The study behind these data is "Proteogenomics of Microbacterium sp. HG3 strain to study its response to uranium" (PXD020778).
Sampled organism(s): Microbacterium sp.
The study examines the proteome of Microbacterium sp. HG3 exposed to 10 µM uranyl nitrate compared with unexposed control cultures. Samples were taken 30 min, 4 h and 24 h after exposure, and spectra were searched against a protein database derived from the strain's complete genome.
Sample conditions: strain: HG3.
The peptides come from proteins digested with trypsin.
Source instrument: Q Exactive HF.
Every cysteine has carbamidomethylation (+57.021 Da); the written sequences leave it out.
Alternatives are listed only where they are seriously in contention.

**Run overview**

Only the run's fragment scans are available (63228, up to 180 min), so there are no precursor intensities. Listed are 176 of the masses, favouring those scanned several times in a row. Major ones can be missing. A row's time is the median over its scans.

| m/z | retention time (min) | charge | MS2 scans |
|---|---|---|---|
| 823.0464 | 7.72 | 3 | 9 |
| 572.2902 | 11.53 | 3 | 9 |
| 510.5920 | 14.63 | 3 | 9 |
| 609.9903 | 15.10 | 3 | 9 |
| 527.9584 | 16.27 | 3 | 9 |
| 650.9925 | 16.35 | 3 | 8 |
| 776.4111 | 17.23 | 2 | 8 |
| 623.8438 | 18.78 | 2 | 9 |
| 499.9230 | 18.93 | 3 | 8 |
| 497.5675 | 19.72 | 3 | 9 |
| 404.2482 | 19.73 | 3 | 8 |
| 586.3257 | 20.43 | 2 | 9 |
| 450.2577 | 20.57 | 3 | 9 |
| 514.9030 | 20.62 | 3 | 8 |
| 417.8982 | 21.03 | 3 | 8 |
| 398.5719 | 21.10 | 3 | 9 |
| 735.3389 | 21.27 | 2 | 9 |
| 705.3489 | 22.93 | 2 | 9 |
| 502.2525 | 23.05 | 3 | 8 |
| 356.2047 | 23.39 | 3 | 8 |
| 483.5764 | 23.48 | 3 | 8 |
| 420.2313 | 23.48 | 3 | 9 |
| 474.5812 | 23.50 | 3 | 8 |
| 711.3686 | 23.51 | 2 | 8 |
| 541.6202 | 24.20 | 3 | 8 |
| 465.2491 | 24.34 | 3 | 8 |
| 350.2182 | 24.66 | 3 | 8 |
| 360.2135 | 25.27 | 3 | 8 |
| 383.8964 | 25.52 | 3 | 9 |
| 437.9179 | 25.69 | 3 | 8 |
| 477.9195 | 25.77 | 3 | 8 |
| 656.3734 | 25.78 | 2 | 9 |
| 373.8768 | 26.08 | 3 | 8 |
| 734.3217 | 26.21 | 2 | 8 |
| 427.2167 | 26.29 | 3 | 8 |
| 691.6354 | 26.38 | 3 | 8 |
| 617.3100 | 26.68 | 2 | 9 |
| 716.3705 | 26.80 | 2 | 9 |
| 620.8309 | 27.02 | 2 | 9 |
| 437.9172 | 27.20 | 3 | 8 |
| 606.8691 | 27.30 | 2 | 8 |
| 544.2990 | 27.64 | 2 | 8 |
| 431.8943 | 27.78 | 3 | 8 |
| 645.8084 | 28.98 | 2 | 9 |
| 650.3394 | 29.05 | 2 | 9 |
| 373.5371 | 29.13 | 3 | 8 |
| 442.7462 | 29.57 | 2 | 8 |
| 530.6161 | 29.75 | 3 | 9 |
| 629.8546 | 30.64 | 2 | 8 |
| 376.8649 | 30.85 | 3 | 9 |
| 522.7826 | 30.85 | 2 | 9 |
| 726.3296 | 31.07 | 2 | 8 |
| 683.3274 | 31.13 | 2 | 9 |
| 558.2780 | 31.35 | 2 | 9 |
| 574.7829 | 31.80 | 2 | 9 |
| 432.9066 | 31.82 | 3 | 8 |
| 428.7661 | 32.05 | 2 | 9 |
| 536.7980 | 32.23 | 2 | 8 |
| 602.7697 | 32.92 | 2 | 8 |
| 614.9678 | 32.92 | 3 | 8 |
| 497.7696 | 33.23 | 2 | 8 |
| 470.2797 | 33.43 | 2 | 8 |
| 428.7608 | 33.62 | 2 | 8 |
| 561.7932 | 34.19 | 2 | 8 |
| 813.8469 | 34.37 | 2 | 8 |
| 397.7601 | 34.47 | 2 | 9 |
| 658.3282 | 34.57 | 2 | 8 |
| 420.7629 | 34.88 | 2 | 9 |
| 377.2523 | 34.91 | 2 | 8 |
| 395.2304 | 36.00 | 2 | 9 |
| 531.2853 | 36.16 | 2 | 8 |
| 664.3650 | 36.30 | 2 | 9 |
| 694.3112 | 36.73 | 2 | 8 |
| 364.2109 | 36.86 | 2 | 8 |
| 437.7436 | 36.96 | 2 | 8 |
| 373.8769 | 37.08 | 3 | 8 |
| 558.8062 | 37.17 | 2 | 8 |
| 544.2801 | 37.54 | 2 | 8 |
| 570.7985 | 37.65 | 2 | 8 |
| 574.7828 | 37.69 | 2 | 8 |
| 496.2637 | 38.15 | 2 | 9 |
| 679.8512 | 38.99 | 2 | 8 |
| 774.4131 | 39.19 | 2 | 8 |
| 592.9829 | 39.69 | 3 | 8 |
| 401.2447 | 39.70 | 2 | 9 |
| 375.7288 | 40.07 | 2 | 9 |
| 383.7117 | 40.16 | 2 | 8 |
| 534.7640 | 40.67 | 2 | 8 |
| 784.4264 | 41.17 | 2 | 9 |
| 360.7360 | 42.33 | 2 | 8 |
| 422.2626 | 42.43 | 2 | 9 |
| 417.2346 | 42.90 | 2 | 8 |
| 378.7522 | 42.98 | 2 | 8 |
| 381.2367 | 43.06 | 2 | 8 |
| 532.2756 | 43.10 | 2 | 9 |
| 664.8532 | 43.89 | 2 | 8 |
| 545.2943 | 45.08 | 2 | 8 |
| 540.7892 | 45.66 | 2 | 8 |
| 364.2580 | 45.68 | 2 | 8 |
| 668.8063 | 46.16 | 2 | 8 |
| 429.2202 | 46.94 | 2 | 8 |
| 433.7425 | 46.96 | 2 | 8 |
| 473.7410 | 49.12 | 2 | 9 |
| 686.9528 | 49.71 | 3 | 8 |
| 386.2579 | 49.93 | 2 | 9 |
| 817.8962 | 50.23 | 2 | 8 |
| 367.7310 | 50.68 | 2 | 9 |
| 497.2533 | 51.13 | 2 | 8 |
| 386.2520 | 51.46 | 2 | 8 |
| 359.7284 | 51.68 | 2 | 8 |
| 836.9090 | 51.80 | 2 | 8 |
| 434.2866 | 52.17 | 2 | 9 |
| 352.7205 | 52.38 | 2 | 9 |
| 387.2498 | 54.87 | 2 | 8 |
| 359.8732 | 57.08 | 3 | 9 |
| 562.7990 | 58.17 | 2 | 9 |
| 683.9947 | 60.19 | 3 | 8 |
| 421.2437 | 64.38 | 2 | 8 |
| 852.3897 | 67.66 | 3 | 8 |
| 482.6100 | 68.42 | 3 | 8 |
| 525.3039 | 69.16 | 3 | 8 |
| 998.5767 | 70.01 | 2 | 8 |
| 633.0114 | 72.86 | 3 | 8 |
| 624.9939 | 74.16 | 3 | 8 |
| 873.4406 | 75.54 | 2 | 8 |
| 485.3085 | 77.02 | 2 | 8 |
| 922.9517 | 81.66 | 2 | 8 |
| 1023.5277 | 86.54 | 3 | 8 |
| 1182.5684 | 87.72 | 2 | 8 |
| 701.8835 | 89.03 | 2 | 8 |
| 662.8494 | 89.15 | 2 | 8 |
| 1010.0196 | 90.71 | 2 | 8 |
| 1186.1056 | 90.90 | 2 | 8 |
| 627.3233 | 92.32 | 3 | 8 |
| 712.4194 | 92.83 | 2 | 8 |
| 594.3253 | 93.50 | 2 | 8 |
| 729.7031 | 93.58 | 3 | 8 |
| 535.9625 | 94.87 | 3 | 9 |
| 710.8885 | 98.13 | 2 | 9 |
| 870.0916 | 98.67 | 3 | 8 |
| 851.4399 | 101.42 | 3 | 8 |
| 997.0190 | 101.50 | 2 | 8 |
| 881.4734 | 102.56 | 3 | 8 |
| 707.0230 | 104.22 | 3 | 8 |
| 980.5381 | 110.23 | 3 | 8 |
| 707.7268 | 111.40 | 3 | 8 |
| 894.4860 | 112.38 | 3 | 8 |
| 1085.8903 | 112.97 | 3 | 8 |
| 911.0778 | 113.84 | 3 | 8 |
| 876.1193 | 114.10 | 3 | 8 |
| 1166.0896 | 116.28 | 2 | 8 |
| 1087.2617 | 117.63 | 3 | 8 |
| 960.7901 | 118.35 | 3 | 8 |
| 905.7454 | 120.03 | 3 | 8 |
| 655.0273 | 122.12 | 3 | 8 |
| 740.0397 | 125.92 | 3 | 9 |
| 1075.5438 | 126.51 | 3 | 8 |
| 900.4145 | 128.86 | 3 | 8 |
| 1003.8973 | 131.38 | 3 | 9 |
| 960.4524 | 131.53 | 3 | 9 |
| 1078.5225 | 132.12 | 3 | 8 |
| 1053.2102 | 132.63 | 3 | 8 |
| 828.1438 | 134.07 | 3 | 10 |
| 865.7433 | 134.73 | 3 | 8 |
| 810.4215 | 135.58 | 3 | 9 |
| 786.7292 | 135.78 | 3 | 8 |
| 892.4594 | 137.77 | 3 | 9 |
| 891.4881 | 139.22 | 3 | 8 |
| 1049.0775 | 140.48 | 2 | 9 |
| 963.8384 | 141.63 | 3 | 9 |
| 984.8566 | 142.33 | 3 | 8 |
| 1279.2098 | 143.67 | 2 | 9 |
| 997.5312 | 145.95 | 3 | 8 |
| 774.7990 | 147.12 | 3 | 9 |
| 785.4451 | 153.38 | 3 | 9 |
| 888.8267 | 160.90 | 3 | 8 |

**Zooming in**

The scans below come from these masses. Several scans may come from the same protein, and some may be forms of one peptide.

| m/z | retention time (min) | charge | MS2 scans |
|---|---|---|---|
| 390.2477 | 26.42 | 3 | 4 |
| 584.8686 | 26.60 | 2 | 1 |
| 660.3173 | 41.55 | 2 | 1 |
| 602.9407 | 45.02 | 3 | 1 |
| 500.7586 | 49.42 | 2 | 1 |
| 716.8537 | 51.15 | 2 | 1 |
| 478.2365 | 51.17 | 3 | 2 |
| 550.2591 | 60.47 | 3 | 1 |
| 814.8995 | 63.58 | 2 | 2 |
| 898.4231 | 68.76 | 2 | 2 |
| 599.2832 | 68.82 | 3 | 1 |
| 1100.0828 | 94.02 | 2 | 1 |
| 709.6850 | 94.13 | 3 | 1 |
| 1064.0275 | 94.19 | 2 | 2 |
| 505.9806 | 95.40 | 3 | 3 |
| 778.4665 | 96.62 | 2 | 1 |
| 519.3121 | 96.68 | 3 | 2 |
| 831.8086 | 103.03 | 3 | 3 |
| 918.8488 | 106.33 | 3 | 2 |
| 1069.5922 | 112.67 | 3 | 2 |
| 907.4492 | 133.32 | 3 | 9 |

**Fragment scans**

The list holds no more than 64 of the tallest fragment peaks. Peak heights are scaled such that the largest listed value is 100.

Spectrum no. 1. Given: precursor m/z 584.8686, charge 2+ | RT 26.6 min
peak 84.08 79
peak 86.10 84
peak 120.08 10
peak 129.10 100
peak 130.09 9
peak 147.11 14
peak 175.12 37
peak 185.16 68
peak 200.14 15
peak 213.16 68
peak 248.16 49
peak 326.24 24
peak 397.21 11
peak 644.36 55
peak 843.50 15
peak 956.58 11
Candidate sequences:
#1 VLLAKPAIDTK (0.99)
Protein: Thymidine kinase (MLI01_04910, A0A4Y4B1W7, Microbacterium maritypicum)
Interpreted peaks:
m/z 147.11: y1
m/z 248.16: y2
m/z 644.36: y6
m/z 843.50: y8
m/z 956.58: y9
m/z 213.16: b2
m/z 326.24: b3
m/z 129.10: y1-H2O
m/z 130.09: y1-NH3
m/z 185.16: a2
m/z 200.14: int. AK
m/z 84.08: imm K-NH3
m/z 86.10: imm L/I

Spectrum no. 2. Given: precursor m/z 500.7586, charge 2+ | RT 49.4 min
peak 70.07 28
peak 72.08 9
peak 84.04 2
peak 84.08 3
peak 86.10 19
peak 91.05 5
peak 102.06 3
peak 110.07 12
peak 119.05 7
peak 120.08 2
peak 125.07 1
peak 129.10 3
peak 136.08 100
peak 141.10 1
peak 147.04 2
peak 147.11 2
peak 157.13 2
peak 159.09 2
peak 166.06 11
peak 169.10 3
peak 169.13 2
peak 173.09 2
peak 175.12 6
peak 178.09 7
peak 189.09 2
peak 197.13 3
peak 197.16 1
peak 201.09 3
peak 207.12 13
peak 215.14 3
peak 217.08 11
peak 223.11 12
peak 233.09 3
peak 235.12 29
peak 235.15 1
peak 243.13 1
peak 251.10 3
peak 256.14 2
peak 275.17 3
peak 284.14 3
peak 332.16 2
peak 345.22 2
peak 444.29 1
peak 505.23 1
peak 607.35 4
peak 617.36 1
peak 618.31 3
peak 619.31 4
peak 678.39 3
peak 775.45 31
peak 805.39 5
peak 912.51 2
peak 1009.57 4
Candidate sequences:
#1 VPWIDDAGK (0.99)
Interpreted peaks:
m/z 147.11: y1
m/z 275.17: y3
m/z 505.23: y5
m/z 618.31: y6
m/z 197.13: b2
m/z 129.10: y1-H2O
m/z 169.13: a2
m/z 70.07: imm P
m/z 72.08: imm V
m/z 84.08: imm K-NH3
m/z 86.10: imm L/I
m/z 159.09: imm W
Looks chimeric with: YSELPHPAYVLGR (3+, m/z 501.26): y1 175.12, b2 251.10, y3 345.22, y4 444.29, y5 607.35, y6 678.39, y7 775.45, y8 912.51

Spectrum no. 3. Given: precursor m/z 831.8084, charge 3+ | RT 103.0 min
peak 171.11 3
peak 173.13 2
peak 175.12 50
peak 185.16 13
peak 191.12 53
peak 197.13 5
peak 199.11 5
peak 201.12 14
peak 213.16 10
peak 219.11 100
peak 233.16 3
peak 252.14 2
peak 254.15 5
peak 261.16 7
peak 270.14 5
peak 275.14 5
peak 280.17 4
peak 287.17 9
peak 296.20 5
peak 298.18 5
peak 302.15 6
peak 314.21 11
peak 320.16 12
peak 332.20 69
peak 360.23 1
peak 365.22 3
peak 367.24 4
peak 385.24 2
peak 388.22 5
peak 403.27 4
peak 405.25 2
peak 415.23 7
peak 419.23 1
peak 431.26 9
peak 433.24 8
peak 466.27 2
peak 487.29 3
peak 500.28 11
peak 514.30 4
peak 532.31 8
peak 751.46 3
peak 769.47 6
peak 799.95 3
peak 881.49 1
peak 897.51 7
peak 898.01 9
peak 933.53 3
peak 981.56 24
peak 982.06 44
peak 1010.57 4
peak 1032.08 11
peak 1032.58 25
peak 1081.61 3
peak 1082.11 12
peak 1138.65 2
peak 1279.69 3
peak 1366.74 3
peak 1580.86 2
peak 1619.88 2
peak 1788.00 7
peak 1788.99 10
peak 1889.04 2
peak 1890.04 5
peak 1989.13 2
Candidate sequences:
#1 AFLVTPAPVTLSGELVELRPLDR (0.90)
Interpreted peaks:
m/z 175.12: y1
m/z 500.28: y4
m/z 769.47: y6
m/z 897.51: y16++
m/z 981.56: y18++
m/z 1032.08: y19++
m/z 1081.61: y20++
m/z 219.11: b2
m/z 332.20: b3
m/z 431.26: b4
m/z 532.31: b5
m/z 751.46: y6-H2O
m/z 881.49: y7-NH3
m/z 1279.69: y11-NH3
m/z 1366.74: y12-NH3
m/z 1580.86: y14-NH3
m/z 514.30: b5-H2O
m/z 191.12: a2
m/z 403.27: a4
m/z 171.11: int. TP-CO
m/z 173.13: int. VT-CO
m/z 185.16: int. LV-CO
m/z 197.13: int. PV
m/z 199.11: int. TP
m/z 201.12: int. VT
m/z 213.16: int. LV
m/z 233.16: int. FL-CO
m/z 252.14: int. TPA-H2O
m/z 261.16: int. FL
m/z 270.14: int. TPA
m/z 280.17: int. VTP-H2O
m/z 296.20: int. LVT-H2O
m/z 298.18: int. VTP
m/z 314.21: int. LVT
m/z 360.23: int. FLV
m/z 365.22: int. PAPV
m/z 466.27: int. PAPVT
m/z 898.01: y16++ isotope
m/z 982.06: y18++ isotope
m/z 1032.58: y19++ isotope

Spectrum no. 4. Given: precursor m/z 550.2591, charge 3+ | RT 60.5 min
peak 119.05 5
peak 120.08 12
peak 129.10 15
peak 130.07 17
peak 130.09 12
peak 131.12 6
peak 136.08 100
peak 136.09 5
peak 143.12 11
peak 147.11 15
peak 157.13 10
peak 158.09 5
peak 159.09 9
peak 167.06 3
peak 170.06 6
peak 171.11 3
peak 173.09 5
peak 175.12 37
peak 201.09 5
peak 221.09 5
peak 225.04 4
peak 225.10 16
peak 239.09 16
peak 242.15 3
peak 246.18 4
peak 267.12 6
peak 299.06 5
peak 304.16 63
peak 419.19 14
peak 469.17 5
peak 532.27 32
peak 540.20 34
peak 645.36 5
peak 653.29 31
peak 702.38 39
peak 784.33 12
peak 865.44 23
Candidate sequences:
#1 SHDEAIMYGIIDER (0.99)
Protein: Fumarylacetoacetate hydrolase family protein (NMQ05_10020, A0ACD4B1T4, Microbacterium maritypicum)
Interpreted peaks:
m/z 175.12: y1
m/z 304.16: y2
m/z 419.19: y3
m/z 532.27: y4
m/z 645.36: y5
m/z 702.38: y6
m/z 865.44: y7
m/z 225.10: b2
m/z 469.17: b4
m/z 540.20: b5
m/z 653.29: b6
m/z 784.33: b7
m/z 158.09: y1-NH3
m/z 143.12: int. GI-CO
m/z 171.11: int. GI
m/z 173.09: int. EA-CO
m/z 201.09: int. EA
m/z 136.08: imm Y

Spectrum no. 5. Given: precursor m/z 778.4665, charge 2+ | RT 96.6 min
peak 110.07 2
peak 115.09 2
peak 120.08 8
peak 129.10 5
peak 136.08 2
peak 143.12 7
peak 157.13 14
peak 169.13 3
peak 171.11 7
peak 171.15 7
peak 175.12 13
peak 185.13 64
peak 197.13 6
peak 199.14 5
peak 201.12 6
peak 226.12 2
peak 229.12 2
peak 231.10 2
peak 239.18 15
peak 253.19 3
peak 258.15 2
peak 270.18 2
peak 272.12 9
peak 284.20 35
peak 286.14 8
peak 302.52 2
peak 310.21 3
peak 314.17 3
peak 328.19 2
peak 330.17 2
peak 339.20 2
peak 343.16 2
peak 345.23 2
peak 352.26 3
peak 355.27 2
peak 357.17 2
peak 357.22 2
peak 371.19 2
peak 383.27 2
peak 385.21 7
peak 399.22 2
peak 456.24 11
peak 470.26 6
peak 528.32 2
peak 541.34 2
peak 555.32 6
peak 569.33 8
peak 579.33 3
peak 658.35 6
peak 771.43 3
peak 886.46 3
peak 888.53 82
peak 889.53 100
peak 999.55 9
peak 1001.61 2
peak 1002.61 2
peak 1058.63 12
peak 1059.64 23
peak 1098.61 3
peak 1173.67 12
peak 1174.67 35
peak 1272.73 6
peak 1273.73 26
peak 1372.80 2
Candidate sequences:
#1 IAVVDGIPVIAYGIR (0.99)
Protein: Thymidine kinase (MLI01_04910, A0A4Y4B1W7, Microbacterium maritypicum)
Interpreted peaks:
m/z 175.12: y1
m/z 345.23: y3
m/z 579.33: y5
m/z 888.53: y8
m/z 1001.61: y9
m/z 1058.63: y10
m/z 1173.67: y11
m/z 1272.73: y12
m/z 185.13: b2
m/z 284.20: b3
m/z 383.27: b4
m/z 555.32: b6
m/z 157.13: a2
m/z 355.27: a4
m/z 143.12: int. AV-CO
m/z 169.13: int. PV-CO
m/z 171.11: int. AV
m/z 171.15: int. VV-CO
m/z 197.13: int. PV
m/z 199.14: int. VV
m/z 270.18: int. AVV
m/z 272.12: int. VDG
m/z 286.14: int. DGI
m/z 310.21: int. IPV
m/z 314.17: int. VVD
m/z 371.19: int. VVDG
m/z 385.21: int. AVVD
m/z 136.08: imm Y
m/z 1002.61: y9 isotope

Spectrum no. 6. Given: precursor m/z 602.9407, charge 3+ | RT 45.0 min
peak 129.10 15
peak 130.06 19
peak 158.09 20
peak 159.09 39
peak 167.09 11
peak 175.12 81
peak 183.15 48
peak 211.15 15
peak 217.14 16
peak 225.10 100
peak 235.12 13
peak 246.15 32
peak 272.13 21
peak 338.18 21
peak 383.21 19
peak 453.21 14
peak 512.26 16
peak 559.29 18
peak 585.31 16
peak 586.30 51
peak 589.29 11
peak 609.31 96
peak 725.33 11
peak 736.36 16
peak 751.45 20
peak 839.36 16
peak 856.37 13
Candidate sequences:
#1 SHLDWSELDDPEHAR (0.99)
Interpreted peaks:
m/z 175.12: y1
m/z 246.15: y2
m/z 383.21: y3
m/z 512.26: y4
m/z 609.31: y5
m/z 839.36: y7
m/z 225.10: b2
m/z 338.18: b3
m/z 453.21: b4
m/z 158.09: y1-NH3
m/z 159.09: imm W

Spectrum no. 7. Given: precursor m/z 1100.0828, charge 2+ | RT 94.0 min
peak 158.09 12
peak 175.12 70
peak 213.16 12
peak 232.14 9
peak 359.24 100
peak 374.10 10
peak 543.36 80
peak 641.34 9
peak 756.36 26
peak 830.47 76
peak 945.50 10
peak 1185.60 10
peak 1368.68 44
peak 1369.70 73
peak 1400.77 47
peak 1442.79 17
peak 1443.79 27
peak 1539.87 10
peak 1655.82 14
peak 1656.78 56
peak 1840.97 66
Candidate sequences:
#1 AGEVQRDWVVIDATDVVLGR picked at isotope +1 (0.90)
Protein: 50S ribosomal protein L13 (rplM, A0ACD4B998, Microbacterium maritypicum)
Interpreted peaks:
m/z 175.12: y1
m/z 232.14: y2
m/z 543.36: y5
m/z 830.47: y8
m/z 945.50: y9
m/z 1442.79: y13
m/z 641.34: b6
m/z 756.36: b7
m/z 1368.68: b12
m/z 1655.82: b15
m/z 158.09: y1-NH3
m/z 213.16: int. VI
m/z 1369.70: b12 isotope
m/z 1443.79: y13 isotope

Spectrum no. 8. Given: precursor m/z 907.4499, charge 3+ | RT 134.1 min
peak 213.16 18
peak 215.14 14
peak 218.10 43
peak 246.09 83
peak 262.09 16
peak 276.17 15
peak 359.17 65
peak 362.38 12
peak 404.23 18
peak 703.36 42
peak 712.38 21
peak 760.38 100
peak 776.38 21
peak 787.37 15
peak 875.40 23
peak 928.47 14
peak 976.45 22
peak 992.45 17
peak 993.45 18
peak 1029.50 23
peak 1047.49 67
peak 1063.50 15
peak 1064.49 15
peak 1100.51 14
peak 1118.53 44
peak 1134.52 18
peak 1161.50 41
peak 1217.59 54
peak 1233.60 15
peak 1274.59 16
Candidate sequences: no peptide assigned
A peptide near this m/z would explain some peaks: NMITGAAQM(+15.99)DGAILVVAATDGPMAQTR (3+, m/z 907.11): b2 246.09, y2 276.17, b3 359.17, y3 404.23, y6 703.36, y7 760.38, b8 787.37, y8 875.40, y9 976.45, y10 1047.49, y11 1118.53, y12 1217.59

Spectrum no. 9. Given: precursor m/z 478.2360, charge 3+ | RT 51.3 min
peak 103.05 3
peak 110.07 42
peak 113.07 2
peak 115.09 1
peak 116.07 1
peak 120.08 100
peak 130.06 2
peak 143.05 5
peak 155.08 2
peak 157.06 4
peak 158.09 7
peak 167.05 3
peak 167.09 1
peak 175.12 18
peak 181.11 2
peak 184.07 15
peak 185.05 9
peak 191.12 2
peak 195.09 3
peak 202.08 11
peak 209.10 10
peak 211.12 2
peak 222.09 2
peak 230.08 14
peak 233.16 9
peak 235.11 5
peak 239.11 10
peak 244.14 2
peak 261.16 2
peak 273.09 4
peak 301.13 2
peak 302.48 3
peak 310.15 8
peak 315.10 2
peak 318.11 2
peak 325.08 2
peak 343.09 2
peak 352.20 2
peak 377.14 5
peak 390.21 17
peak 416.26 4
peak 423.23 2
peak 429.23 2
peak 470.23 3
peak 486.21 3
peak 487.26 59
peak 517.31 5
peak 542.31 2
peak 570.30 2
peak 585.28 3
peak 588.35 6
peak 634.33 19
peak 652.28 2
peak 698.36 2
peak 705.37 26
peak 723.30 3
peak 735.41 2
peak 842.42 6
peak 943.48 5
Candidate sequences:
#1 NDFLTHAFPGSAR (0.99)
Protein: Thymidine kinase (MLI01_04910, A0A4Y4B1W7, Microbacterium maritypicum)
Interpreted peaks:
m/z 175.12: y1
m/z 390.21: y4
m/z 487.26: y5
m/z 244.14: y5++
m/z 634.33: y6
m/z 705.37: y7
m/z 842.42: y8
m/z 943.48: y9
m/z 230.08: b2
m/z 377.14: b3
m/z 158.09: y1-NH3
m/z 470.23: y5-NH3
m/z 202.08: a2
m/z 155.08: int. PG
m/z 181.11: int. HA-CO
m/z 209.10: int. HA
m/z 211.12: int. TH-CO
m/z 233.16: int. FL-CO
m/z 239.11: int. TH
m/z 261.16: int. FL
m/z 310.15: int. THA
m/z 352.20: int. LTH
m/z 423.23: int. LTHA
m/z 110.07: imm H
m/z 120.08: imm F
Looks chimeric with: HYNAVIFATGAIR (3+, m/z 478.26): b2 301.13, y4 416.26, b4 486.21, y5 517.31, b5 585.28, y6 588.35, b6 698.36, y7 735.41

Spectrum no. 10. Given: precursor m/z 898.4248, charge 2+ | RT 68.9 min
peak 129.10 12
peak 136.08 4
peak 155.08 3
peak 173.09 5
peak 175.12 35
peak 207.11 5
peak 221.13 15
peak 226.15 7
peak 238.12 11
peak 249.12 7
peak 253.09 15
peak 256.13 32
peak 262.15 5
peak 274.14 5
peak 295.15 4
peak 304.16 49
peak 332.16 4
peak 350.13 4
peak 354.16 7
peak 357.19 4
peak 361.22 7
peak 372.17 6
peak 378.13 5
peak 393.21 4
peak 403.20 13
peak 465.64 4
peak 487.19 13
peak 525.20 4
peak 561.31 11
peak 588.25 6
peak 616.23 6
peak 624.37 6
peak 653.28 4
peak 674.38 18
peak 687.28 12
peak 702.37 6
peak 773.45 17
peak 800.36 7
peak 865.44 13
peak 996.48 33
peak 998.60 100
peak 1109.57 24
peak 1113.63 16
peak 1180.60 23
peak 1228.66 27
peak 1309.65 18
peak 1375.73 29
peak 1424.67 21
Compared with scan 4, this peptide measures about 147.08 Da heavier. Shared peaks include that scan's y1, y2, y6 and y7. Shifted by that mass: scan 4's b2 to 372.17 (b3 here), b4 to 616.23 (b5 here), b5 to 687.28 (b6 here), b6 to 800.36 (b7 here).
Candidate sequences:
#1 FSHDEAIMYGIIDER (0.90)
Protein: Fumarylacetoacetate hydrolase family protein (NMQ05_10020, A0ACD4B1T4, Microbacterium maritypicum)
Interpreted peaks:
m/z 175.12: y1
m/z 304.16: y2
m/z 702.37: y6
m/z 865.44: y7
m/z 996.48: y8
m/z 1109.57: y9
m/z 1180.60: y10
m/z 1309.65: y11
m/z 1424.67: y12
m/z 372.17: b3
m/z 487.19: b4
m/z 616.23: b5
m/z 687.28: b6
m/z 800.36: b7
m/z 354.16: b3-H2O
m/z 207.11: a2
m/z 253.09: int. HD
m/z 136.08: imm Y
Looks chimeric with: ATTFFDDPKVIAEVSR (2+, m/z 898.47): b2 173.09, y2 262.15, b3 274.14, y3 361.22, y6 674.38, y7 773.45, y9 998.60, y10 1113.63, y11 1228.66, y12 1375.73

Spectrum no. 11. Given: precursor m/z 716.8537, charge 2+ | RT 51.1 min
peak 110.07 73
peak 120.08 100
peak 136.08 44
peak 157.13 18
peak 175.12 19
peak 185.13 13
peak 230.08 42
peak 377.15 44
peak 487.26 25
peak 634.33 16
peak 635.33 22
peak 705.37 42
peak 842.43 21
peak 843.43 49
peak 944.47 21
The same neutral mass as scan 9, at another charge and at about the same time. The peaks in common include that scan's b2, b3, y1, y5, y6, y7 and y8.
Candidate sequences:
#1 NDFLTHAFPGSAR (0.99)
Protein: Thymidine kinase (MLI01_04910, A0A4Y4B1W7, Microbacterium maritypicum)
Interpreted peaks:
m/z 175.12: y1
m/z 487.26: y5
m/z 634.33: y6
m/z 705.37: y7
m/z 842.43: y8
m/z 230.08: b2
m/z 377.15: b3
m/z 110.07: imm H
m/z 120.08: imm F

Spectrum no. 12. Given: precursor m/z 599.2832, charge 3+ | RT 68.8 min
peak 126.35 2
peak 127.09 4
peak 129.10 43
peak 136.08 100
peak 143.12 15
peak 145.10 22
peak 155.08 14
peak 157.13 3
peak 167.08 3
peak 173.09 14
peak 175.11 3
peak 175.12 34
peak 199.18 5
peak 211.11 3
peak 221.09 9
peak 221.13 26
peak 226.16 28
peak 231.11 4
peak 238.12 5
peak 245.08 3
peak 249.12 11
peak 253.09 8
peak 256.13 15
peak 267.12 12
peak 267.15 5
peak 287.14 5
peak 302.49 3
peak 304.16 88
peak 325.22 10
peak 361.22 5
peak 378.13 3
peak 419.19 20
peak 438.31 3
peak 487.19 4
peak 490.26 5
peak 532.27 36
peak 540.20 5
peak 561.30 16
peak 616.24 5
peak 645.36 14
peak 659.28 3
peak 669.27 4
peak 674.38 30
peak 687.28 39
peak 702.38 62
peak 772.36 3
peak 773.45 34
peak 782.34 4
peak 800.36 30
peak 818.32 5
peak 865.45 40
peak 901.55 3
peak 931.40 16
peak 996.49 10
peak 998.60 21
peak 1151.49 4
The same neutral mass as scan 10, at another charge and at about the same time. Recurring here: that scan's b5, b6, b7, y1, y2, y6, y7 and y8.
Candidate sequences:
#1 FSHDEAIMYGIIDER (0.99)
Protein: Fumarylacetoacetate hydrolase family protein (NMQ05_10020, A0ACD4B1T4, Microbacterium maritypicum)
Interpreted peaks:
m/z 175.12: y1
m/z 304.16: y2
m/z 419.19: y3
m/z 532.27: y4
m/z 645.36: y5
m/z 702.38: y6
m/z 865.45: y7
m/z 996.49: y8
m/z 487.19: b4
m/z 616.24: b5
m/z 687.28: b6
m/z 800.36: b7
m/z 931.40: b8
m/z 1151.49: b10
m/z 287.14: y2-NH3
m/z 772.36: y13-H2O++
m/z 669.27: b6-H2O
m/z 782.34: b7-H2O
m/z 659.28: a6
m/z 221.09: int. YG
m/z 245.08: int. DE
m/z 253.09: int. HD
m/z 136.08: imm Y
Looks chimeric with: ATTFFDDPKVIAEVSR (3+, m/z 599.31): b2 173.09, y3 361.22, y4 490.26, y5 561.30, y6 674.38, y7 773.45, y8 901.55, y9 998.60

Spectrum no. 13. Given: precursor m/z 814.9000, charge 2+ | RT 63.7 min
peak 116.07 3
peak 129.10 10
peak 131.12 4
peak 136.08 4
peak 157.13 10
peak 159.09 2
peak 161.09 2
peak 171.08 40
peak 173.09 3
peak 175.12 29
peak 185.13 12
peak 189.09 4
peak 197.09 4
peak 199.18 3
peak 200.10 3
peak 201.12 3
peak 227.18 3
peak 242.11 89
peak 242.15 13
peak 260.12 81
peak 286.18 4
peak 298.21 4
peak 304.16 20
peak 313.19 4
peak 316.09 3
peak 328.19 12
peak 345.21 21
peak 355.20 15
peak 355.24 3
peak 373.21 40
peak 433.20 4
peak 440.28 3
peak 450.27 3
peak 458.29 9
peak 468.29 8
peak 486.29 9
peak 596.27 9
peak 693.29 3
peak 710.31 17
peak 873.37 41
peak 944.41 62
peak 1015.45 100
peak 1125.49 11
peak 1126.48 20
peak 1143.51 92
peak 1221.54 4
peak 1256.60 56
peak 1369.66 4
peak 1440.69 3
Candidate sequences:
#1 STALLQAAYNYEER (0.99)
Protein: Thymidine kinase (MLI01_04910, A0A4Y4B1W7, Microbacterium maritypicum)
Interpreted peaks:
m/z 175.12: y1
m/z 304.16: y2
m/z 433.20: y3
m/z 596.27: y4
m/z 710.31: y5
m/z 873.37: y6
m/z 944.41: y7
m/z 1015.45: y8
m/z 1143.51: y9
m/z 1256.60: y10
m/z 1369.66: y11
m/z 189.09: b2
m/z 260.12: b3
m/z 373.21: b4
m/z 486.29: b5
m/z 693.29: y5-NH3
m/z 1125.49: y9-H2O
m/z 1126.48: y9-NH3
m/z 171.08: b2-H2O
m/z 242.11: b3-H2O
m/z 355.20: b4-H2O
m/z 468.29: b5-H2O
m/z 161.09: a2
m/z 345.21: a4
m/z 458.29: a5
m/z 157.13: int. AL-CO
m/z 173.09: int. TA
m/z 185.13: int. AL
m/z 199.18: int. LL-CO
m/z 200.10: int. QA
m/z 227.18: int. LL
m/z 242.15: int. LQ
m/z 286.18: int. TAL
m/z 298.21: int. ALL
m/z 313.19: int. LQA
m/z 136.08: imm Y

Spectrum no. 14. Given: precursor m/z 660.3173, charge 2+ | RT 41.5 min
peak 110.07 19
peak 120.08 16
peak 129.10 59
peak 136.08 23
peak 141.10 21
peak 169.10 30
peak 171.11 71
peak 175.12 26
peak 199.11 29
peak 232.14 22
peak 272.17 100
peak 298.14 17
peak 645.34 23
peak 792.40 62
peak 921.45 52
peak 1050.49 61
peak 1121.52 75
Candidate sequences:
#1 TPAEEFNEAVGR (0.99)
Interpreted peaks:
m/z 175.12: y1
m/z 232.14: y2
m/z 645.34: y6
m/z 792.40: y7
m/z 921.45: y8
m/z 1050.49: y9
m/z 1121.52: y10
m/z 199.11: b2
m/z 171.11: a2
m/z 141.10: int. PA-CO
m/z 169.10: int. PA
m/z 120.08: imm F

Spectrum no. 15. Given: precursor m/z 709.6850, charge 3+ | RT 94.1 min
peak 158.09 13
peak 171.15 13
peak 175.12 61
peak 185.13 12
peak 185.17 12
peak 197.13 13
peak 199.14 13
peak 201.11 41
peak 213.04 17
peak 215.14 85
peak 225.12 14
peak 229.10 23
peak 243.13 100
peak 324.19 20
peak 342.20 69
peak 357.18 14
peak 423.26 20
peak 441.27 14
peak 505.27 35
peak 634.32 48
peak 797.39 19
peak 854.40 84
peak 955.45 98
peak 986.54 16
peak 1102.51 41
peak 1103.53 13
Candidate sequences:
#1 ELVVLAGDPMFTGYETTGAR (0.99)
Protein: Fumarylacetoacetate hydrolase family protein (NMQ05_10020, A0ACD4B1T4, Microbacterium maritypicum)
Interpreted peaks:
m/z 175.12: y1
m/z 505.27: y5
m/z 634.32: y6
m/z 797.39: y7
m/z 854.40: y8
m/z 955.45: y9
m/z 1102.51: y10
m/z 243.13: b2
m/z 342.20: b3
m/z 441.27: b4
m/z 158.09: y1-NH3
m/z 225.12: b2-H2O
m/z 324.19: b3-H2O
m/z 423.26: b4-H2O
m/z 215.14: a2
m/z 171.15: int. VV-CO
m/z 185.13: int. LA
m/z 199.14: int. VV
m/z 201.11: int. PM-CO
m/z 229.10: int. PM
m/z 357.18: int. LAGD

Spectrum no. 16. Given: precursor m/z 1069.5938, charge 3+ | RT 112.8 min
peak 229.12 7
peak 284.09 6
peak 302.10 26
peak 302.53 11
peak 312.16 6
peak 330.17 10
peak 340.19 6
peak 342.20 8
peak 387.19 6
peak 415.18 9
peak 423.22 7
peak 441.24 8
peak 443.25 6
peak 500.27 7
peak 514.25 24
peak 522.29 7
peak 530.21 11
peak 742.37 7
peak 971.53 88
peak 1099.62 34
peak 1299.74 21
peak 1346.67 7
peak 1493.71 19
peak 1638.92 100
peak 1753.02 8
Candidate sequences:
#1 VIEGDLDTGLIESLLPLETVKPSASQLAAAR (0.60)
#2 something else (0.40)
Interpreted peaks:
m/z 971.53: y10
m/z 1099.62: y11
m/z 1299.74: y13
m/z 1638.92: y16
m/z 342.20: b3
m/z 514.25: b5
m/z 229.12: int. DL
m/z 284.09: int. EGD-H2O
m/z 302.10: int. EGD
m/z 312.16: int. LDT-H2O
m/z 330.17: int. LDT
m/z 340.19: int. PLE
m/z 387.19: int. LDTG
m/z 415.18: int. IEGD
m/z 441.24: int. PLET
m/z 443.25: int. LIES

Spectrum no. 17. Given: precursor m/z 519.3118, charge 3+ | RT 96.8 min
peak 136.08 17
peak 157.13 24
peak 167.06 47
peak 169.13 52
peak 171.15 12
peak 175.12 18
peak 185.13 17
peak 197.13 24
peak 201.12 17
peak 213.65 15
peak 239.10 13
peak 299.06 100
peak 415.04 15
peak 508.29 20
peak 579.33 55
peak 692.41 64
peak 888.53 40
The same neutral mass as scan 5, at another charge and at about the same time. Shared peaks include scan 5's b2, y1, y5 and y8.
Candidate sequences:
#1 IAVVDGIPVIAYGIR (0.90)
Protein: Thymidine kinase (MLI01_04910, A0A4Y4B1W7, Microbacterium maritypicum)
Interpreted peaks:
m/z 175.12: y1
m/z 508.29: y4
m/z 579.33: y5
m/z 692.41: y6
m/z 888.53: y8
m/z 185.13: b2
m/z 157.13: a2
m/z 169.13: int. PV-CO
m/z 197.13: int. PV
m/z 136.08: imm Y

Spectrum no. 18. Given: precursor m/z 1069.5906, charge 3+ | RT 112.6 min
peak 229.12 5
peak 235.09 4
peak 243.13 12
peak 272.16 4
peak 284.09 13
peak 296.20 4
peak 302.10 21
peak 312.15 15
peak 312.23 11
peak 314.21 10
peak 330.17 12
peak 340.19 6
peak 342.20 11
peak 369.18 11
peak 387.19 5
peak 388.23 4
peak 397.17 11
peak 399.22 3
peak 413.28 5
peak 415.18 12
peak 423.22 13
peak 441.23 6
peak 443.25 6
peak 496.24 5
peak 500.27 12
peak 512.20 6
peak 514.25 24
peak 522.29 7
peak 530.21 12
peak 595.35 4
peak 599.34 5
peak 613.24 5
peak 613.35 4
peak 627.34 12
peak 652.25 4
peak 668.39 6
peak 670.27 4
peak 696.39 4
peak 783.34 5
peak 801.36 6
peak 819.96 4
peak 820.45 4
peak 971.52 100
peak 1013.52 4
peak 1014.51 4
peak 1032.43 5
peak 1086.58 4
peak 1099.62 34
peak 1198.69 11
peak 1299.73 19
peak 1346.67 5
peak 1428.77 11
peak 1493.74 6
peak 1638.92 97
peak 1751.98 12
Candidate sequences:
#1 VIEGDLDTGLIESLLPLETVKPSASQLAAAR (0.90)
Interpreted peaks:
m/z 388.23: y4
m/z 971.52: y10
m/z 1099.62: y11
m/z 1198.69: y12
m/z 1299.73: y13
m/z 1428.77: y14
m/z 1638.92: y16
m/z 819.96: y16++
m/z 1751.98: y17
m/z 342.20: b3
m/z 399.22: b4
m/z 514.25: b5
m/z 627.34: b6
m/z 1013.52: b10
m/z 496.24: b5-H2O
m/z 314.21: a3
m/z 599.34: a6
m/z 229.12: int. DL
m/z 243.13: int. IE
m/z 272.16: int. TGL
m/z 284.09: int. EGD-H2O
m/z 302.10: int. EGD
m/z 312.15: int. LDT-H2O
m/z 330.17: int. LDT
m/z 340.19: int. PLE
m/z 387.19: int. LDTG
m/z 415.18: int. IEGD
m/z 441.23: int. PLET
m/z 443.25: int. LIES

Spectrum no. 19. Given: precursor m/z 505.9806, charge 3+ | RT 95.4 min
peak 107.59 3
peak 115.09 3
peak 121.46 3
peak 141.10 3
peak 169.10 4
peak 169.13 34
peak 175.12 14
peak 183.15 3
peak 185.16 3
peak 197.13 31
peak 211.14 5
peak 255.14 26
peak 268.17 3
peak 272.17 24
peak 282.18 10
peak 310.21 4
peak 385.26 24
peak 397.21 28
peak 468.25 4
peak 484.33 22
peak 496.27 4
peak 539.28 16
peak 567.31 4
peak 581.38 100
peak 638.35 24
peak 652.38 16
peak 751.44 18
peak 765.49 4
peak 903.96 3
Candidate sequences:
#1 VPLADAALLAPVIPR (0.99)
Protein: Fumarylacetoacetate hydrolase family protein (NMQ05_10020, A0ACD4B1T4, Microbacterium maritypicum)
Interpreted peaks:
m/z 175.12: y1
m/z 272.17: y2
m/z 385.26: y3
m/z 484.33: y4
m/z 581.38: y5
m/z 765.49: y7
m/z 197.13: b2
m/z 310.21: b3
m/z 496.27: b5
m/z 567.31: b6
m/z 638.35: b7
m/z 751.44: b8
m/z 255.14: y2-NH3
m/z 169.13: a2
m/z 141.10: int. AP-CO
m/z 169.10: int. AP
m/z 183.15: int. PL-CO
m/z 211.14: int. PL
m/z 268.17: int. APV
m/z 282.18: int. PLA
m/z 397.21: int. PLAD
m/z 468.25: int. PLADA
m/z 539.28: int. PLADAA

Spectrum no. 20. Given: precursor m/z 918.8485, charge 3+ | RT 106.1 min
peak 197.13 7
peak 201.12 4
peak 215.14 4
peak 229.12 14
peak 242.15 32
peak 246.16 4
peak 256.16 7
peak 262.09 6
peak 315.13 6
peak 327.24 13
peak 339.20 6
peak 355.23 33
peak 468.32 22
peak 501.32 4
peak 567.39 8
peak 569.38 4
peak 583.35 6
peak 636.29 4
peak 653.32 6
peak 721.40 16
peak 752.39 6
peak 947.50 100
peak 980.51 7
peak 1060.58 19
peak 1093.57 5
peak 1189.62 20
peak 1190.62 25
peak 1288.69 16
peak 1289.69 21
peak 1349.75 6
Candidate sequences: not identified

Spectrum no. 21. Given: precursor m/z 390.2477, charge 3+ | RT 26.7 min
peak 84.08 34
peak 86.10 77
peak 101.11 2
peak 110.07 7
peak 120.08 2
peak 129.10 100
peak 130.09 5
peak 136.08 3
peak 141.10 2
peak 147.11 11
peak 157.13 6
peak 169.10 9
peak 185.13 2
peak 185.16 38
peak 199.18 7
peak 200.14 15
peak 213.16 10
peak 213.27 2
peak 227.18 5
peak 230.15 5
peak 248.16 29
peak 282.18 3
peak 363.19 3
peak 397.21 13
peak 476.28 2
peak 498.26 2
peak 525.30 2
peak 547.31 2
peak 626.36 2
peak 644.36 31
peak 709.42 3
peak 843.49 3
Same neutral mass as scan 1, in a different charge state and at about the same time. Shared peaks include that scan's b2, y1, y2, y6 and y8.
Candidate sequences:
#1 VLLAKPAIDTK (0.99)
Protein: Thymidine kinase (MLI01_04910, A0A4Y4B1W7, Microbacterium maritypicum)
Interpreted peaks:
m/z 147.11: y1
m/z 248.16: y2
m/z 363.19: y3
m/z 476.28: y4
m/z 547.31: y5
m/z 644.36: y6
m/z 843.49: y8
m/z 213.16: b2
m/z 129.10: y1-H2O
m/z 130.09: y1-NH3
m/z 230.15: y2-H2O
m/z 185.16: a2
m/z 141.10: int. PA-CO
m/z 157.13: int. LA-CO
m/z 169.10: int. PA
m/z 185.13: int. LA
m/z 199.18: int. LL-CO
m/z 200.14: int. AK
m/z 227.18: int. LL
m/z 282.18: int. PAI
m/z 397.21: int. PAID
m/z 498.26: int. PAIDT
m/z 84.08: imm K-NH3
m/z 86.10: imm L/I
m/z 101.11: imm K

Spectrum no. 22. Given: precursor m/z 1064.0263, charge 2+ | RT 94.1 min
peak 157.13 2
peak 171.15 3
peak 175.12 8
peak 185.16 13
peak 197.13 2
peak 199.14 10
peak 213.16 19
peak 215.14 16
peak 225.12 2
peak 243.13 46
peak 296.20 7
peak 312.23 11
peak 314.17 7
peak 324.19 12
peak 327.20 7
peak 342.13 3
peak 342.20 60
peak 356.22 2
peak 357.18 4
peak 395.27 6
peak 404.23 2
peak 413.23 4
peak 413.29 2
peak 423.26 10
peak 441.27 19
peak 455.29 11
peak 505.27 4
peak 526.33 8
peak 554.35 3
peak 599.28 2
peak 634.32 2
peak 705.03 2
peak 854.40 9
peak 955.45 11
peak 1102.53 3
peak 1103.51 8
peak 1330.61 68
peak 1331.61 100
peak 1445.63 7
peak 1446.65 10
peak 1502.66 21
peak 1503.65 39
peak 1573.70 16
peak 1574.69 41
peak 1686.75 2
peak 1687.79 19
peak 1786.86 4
The same neutral mass as scan 15, at another charge and at about the same time. Recurring here: scan 15's b3, b4, y1, y5, y6, y8, y9 and y10.
Candidate sequences:
#1 ELVVLAGDPMFTGYETTGAR (0.99)
Protein: Fumarylacetoacetate hydrolase family protein (NMQ05_10020, A0ACD4B1T4, Microbacterium maritypicum)
Interpreted peaks:
m/z 175.12: y1
m/z 404.23: y4
m/z 505.27: y5
m/z 634.32: y6
m/z 854.40: y8
m/z 955.45: y9
m/z 1102.53: y10
m/z 1330.61: y12
m/z 1445.63: y13
m/z 1502.66: y14
m/z 1573.70: y15
m/z 243.13: b2
m/z 342.20: b3
m/z 441.27: b4
m/z 554.35: b5
m/z 225.12: b2-H2O
m/z 324.19: b3-H2O
m/z 423.26: b4-H2O
m/z 215.14: a2
m/z 171.15: int. VV-CO
m/z 185.16: int. LV-CO
m/z 199.14: int. VV
m/z 213.16: int. LV
m/z 312.23: int. LVV
m/z 357.18: int. LAGD
m/z 1331.61: y12 isotope

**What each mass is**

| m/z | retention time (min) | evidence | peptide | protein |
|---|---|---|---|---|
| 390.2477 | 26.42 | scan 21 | VLLAKPAIDTK | Thymidine kinase (A0A4Y4B1W7) |
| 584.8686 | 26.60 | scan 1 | VLLAKPAIDTK | Thymidine kinase (A0A4Y4B1W7) |
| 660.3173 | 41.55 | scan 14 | TPAEEFNEAVGR | - |
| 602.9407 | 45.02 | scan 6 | SHLDWSELDDPEHAR | - |
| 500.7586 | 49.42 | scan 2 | VPWIDDAGK | - |
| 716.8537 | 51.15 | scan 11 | NDFLTHAFPGSAR | Thymidine kinase (A0A4Y4B1W7) |
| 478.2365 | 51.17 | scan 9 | NDFLTHAFPGSAR | Thymidine kinase (A0A4Y4B1W7) |
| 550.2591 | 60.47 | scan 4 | SHDEAIMYGIIDER | Fumarylacetoacetate hydrolase family protein (A0ACD4B1T4) |
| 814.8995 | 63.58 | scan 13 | STALLQAAYNYEER | Thymidine kinase (A0A4Y4B1W7) |
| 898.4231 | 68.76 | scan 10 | FSHDEAIMYGIIDER | Fumarylacetoacetate hydrolase family protein (A0ACD4B1T4) |
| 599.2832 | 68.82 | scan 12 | FSHDEAIMYGIIDER | Fumarylacetoacetate hydrolase family protein (A0ACD4B1T4) |
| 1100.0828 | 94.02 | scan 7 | AGEVQRDWVVIDATDVVLGR picked at isotope +1 | rplM |
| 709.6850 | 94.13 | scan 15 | ELVVLAGDPMFTGYETTGAR | Fumarylacetoacetate hydrolase family protein (A0ACD4B1T4) |
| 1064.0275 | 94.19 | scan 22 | ELVVLAGDPMFTGYETTGAR | Fumarylacetoacetate hydrolase family protein (A0ACD4B1T4) |
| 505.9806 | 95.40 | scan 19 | VPLADAALLAPVIPR | Fumarylacetoacetate hydrolase family protein (A0ACD4B1T4) |
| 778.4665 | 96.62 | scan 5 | IAVVDGIPVIAYGIR | Thymidine kinase (A0A4Y4B1W7) |
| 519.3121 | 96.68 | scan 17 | IAVVDGIPVIAYGIR | Thymidine kinase (A0A4Y4B1W7) |
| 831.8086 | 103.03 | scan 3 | AFLVTPAPVTLSGELVELRPLDR | - |
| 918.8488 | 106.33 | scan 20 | not assigned | - |
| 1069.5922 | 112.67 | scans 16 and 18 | VIEGDLDTGLIESLLPLETVKPSASQLAAAR | - |
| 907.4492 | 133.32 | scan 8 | not assigned | - |

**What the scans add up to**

- Scans 1, 5, 9, 11, 13, 17 and 21: 4 peptides of Thymidine kinase (MLI01_04910, A0A4Y4B1W7, Microbacterium maritypicum). These scans cover residues 16-29, 33-43 and 117-144 of its 217 residues.
- Scans 4, 10, 12, 15, 19 and 22: 4 peptides of Fumarylacetoacetate hydrolase family protein (NMQ05_10020, A0ACD4B1T4, Microbacterium maritypicum). These scans cover residues 6-55 of its 258 residues.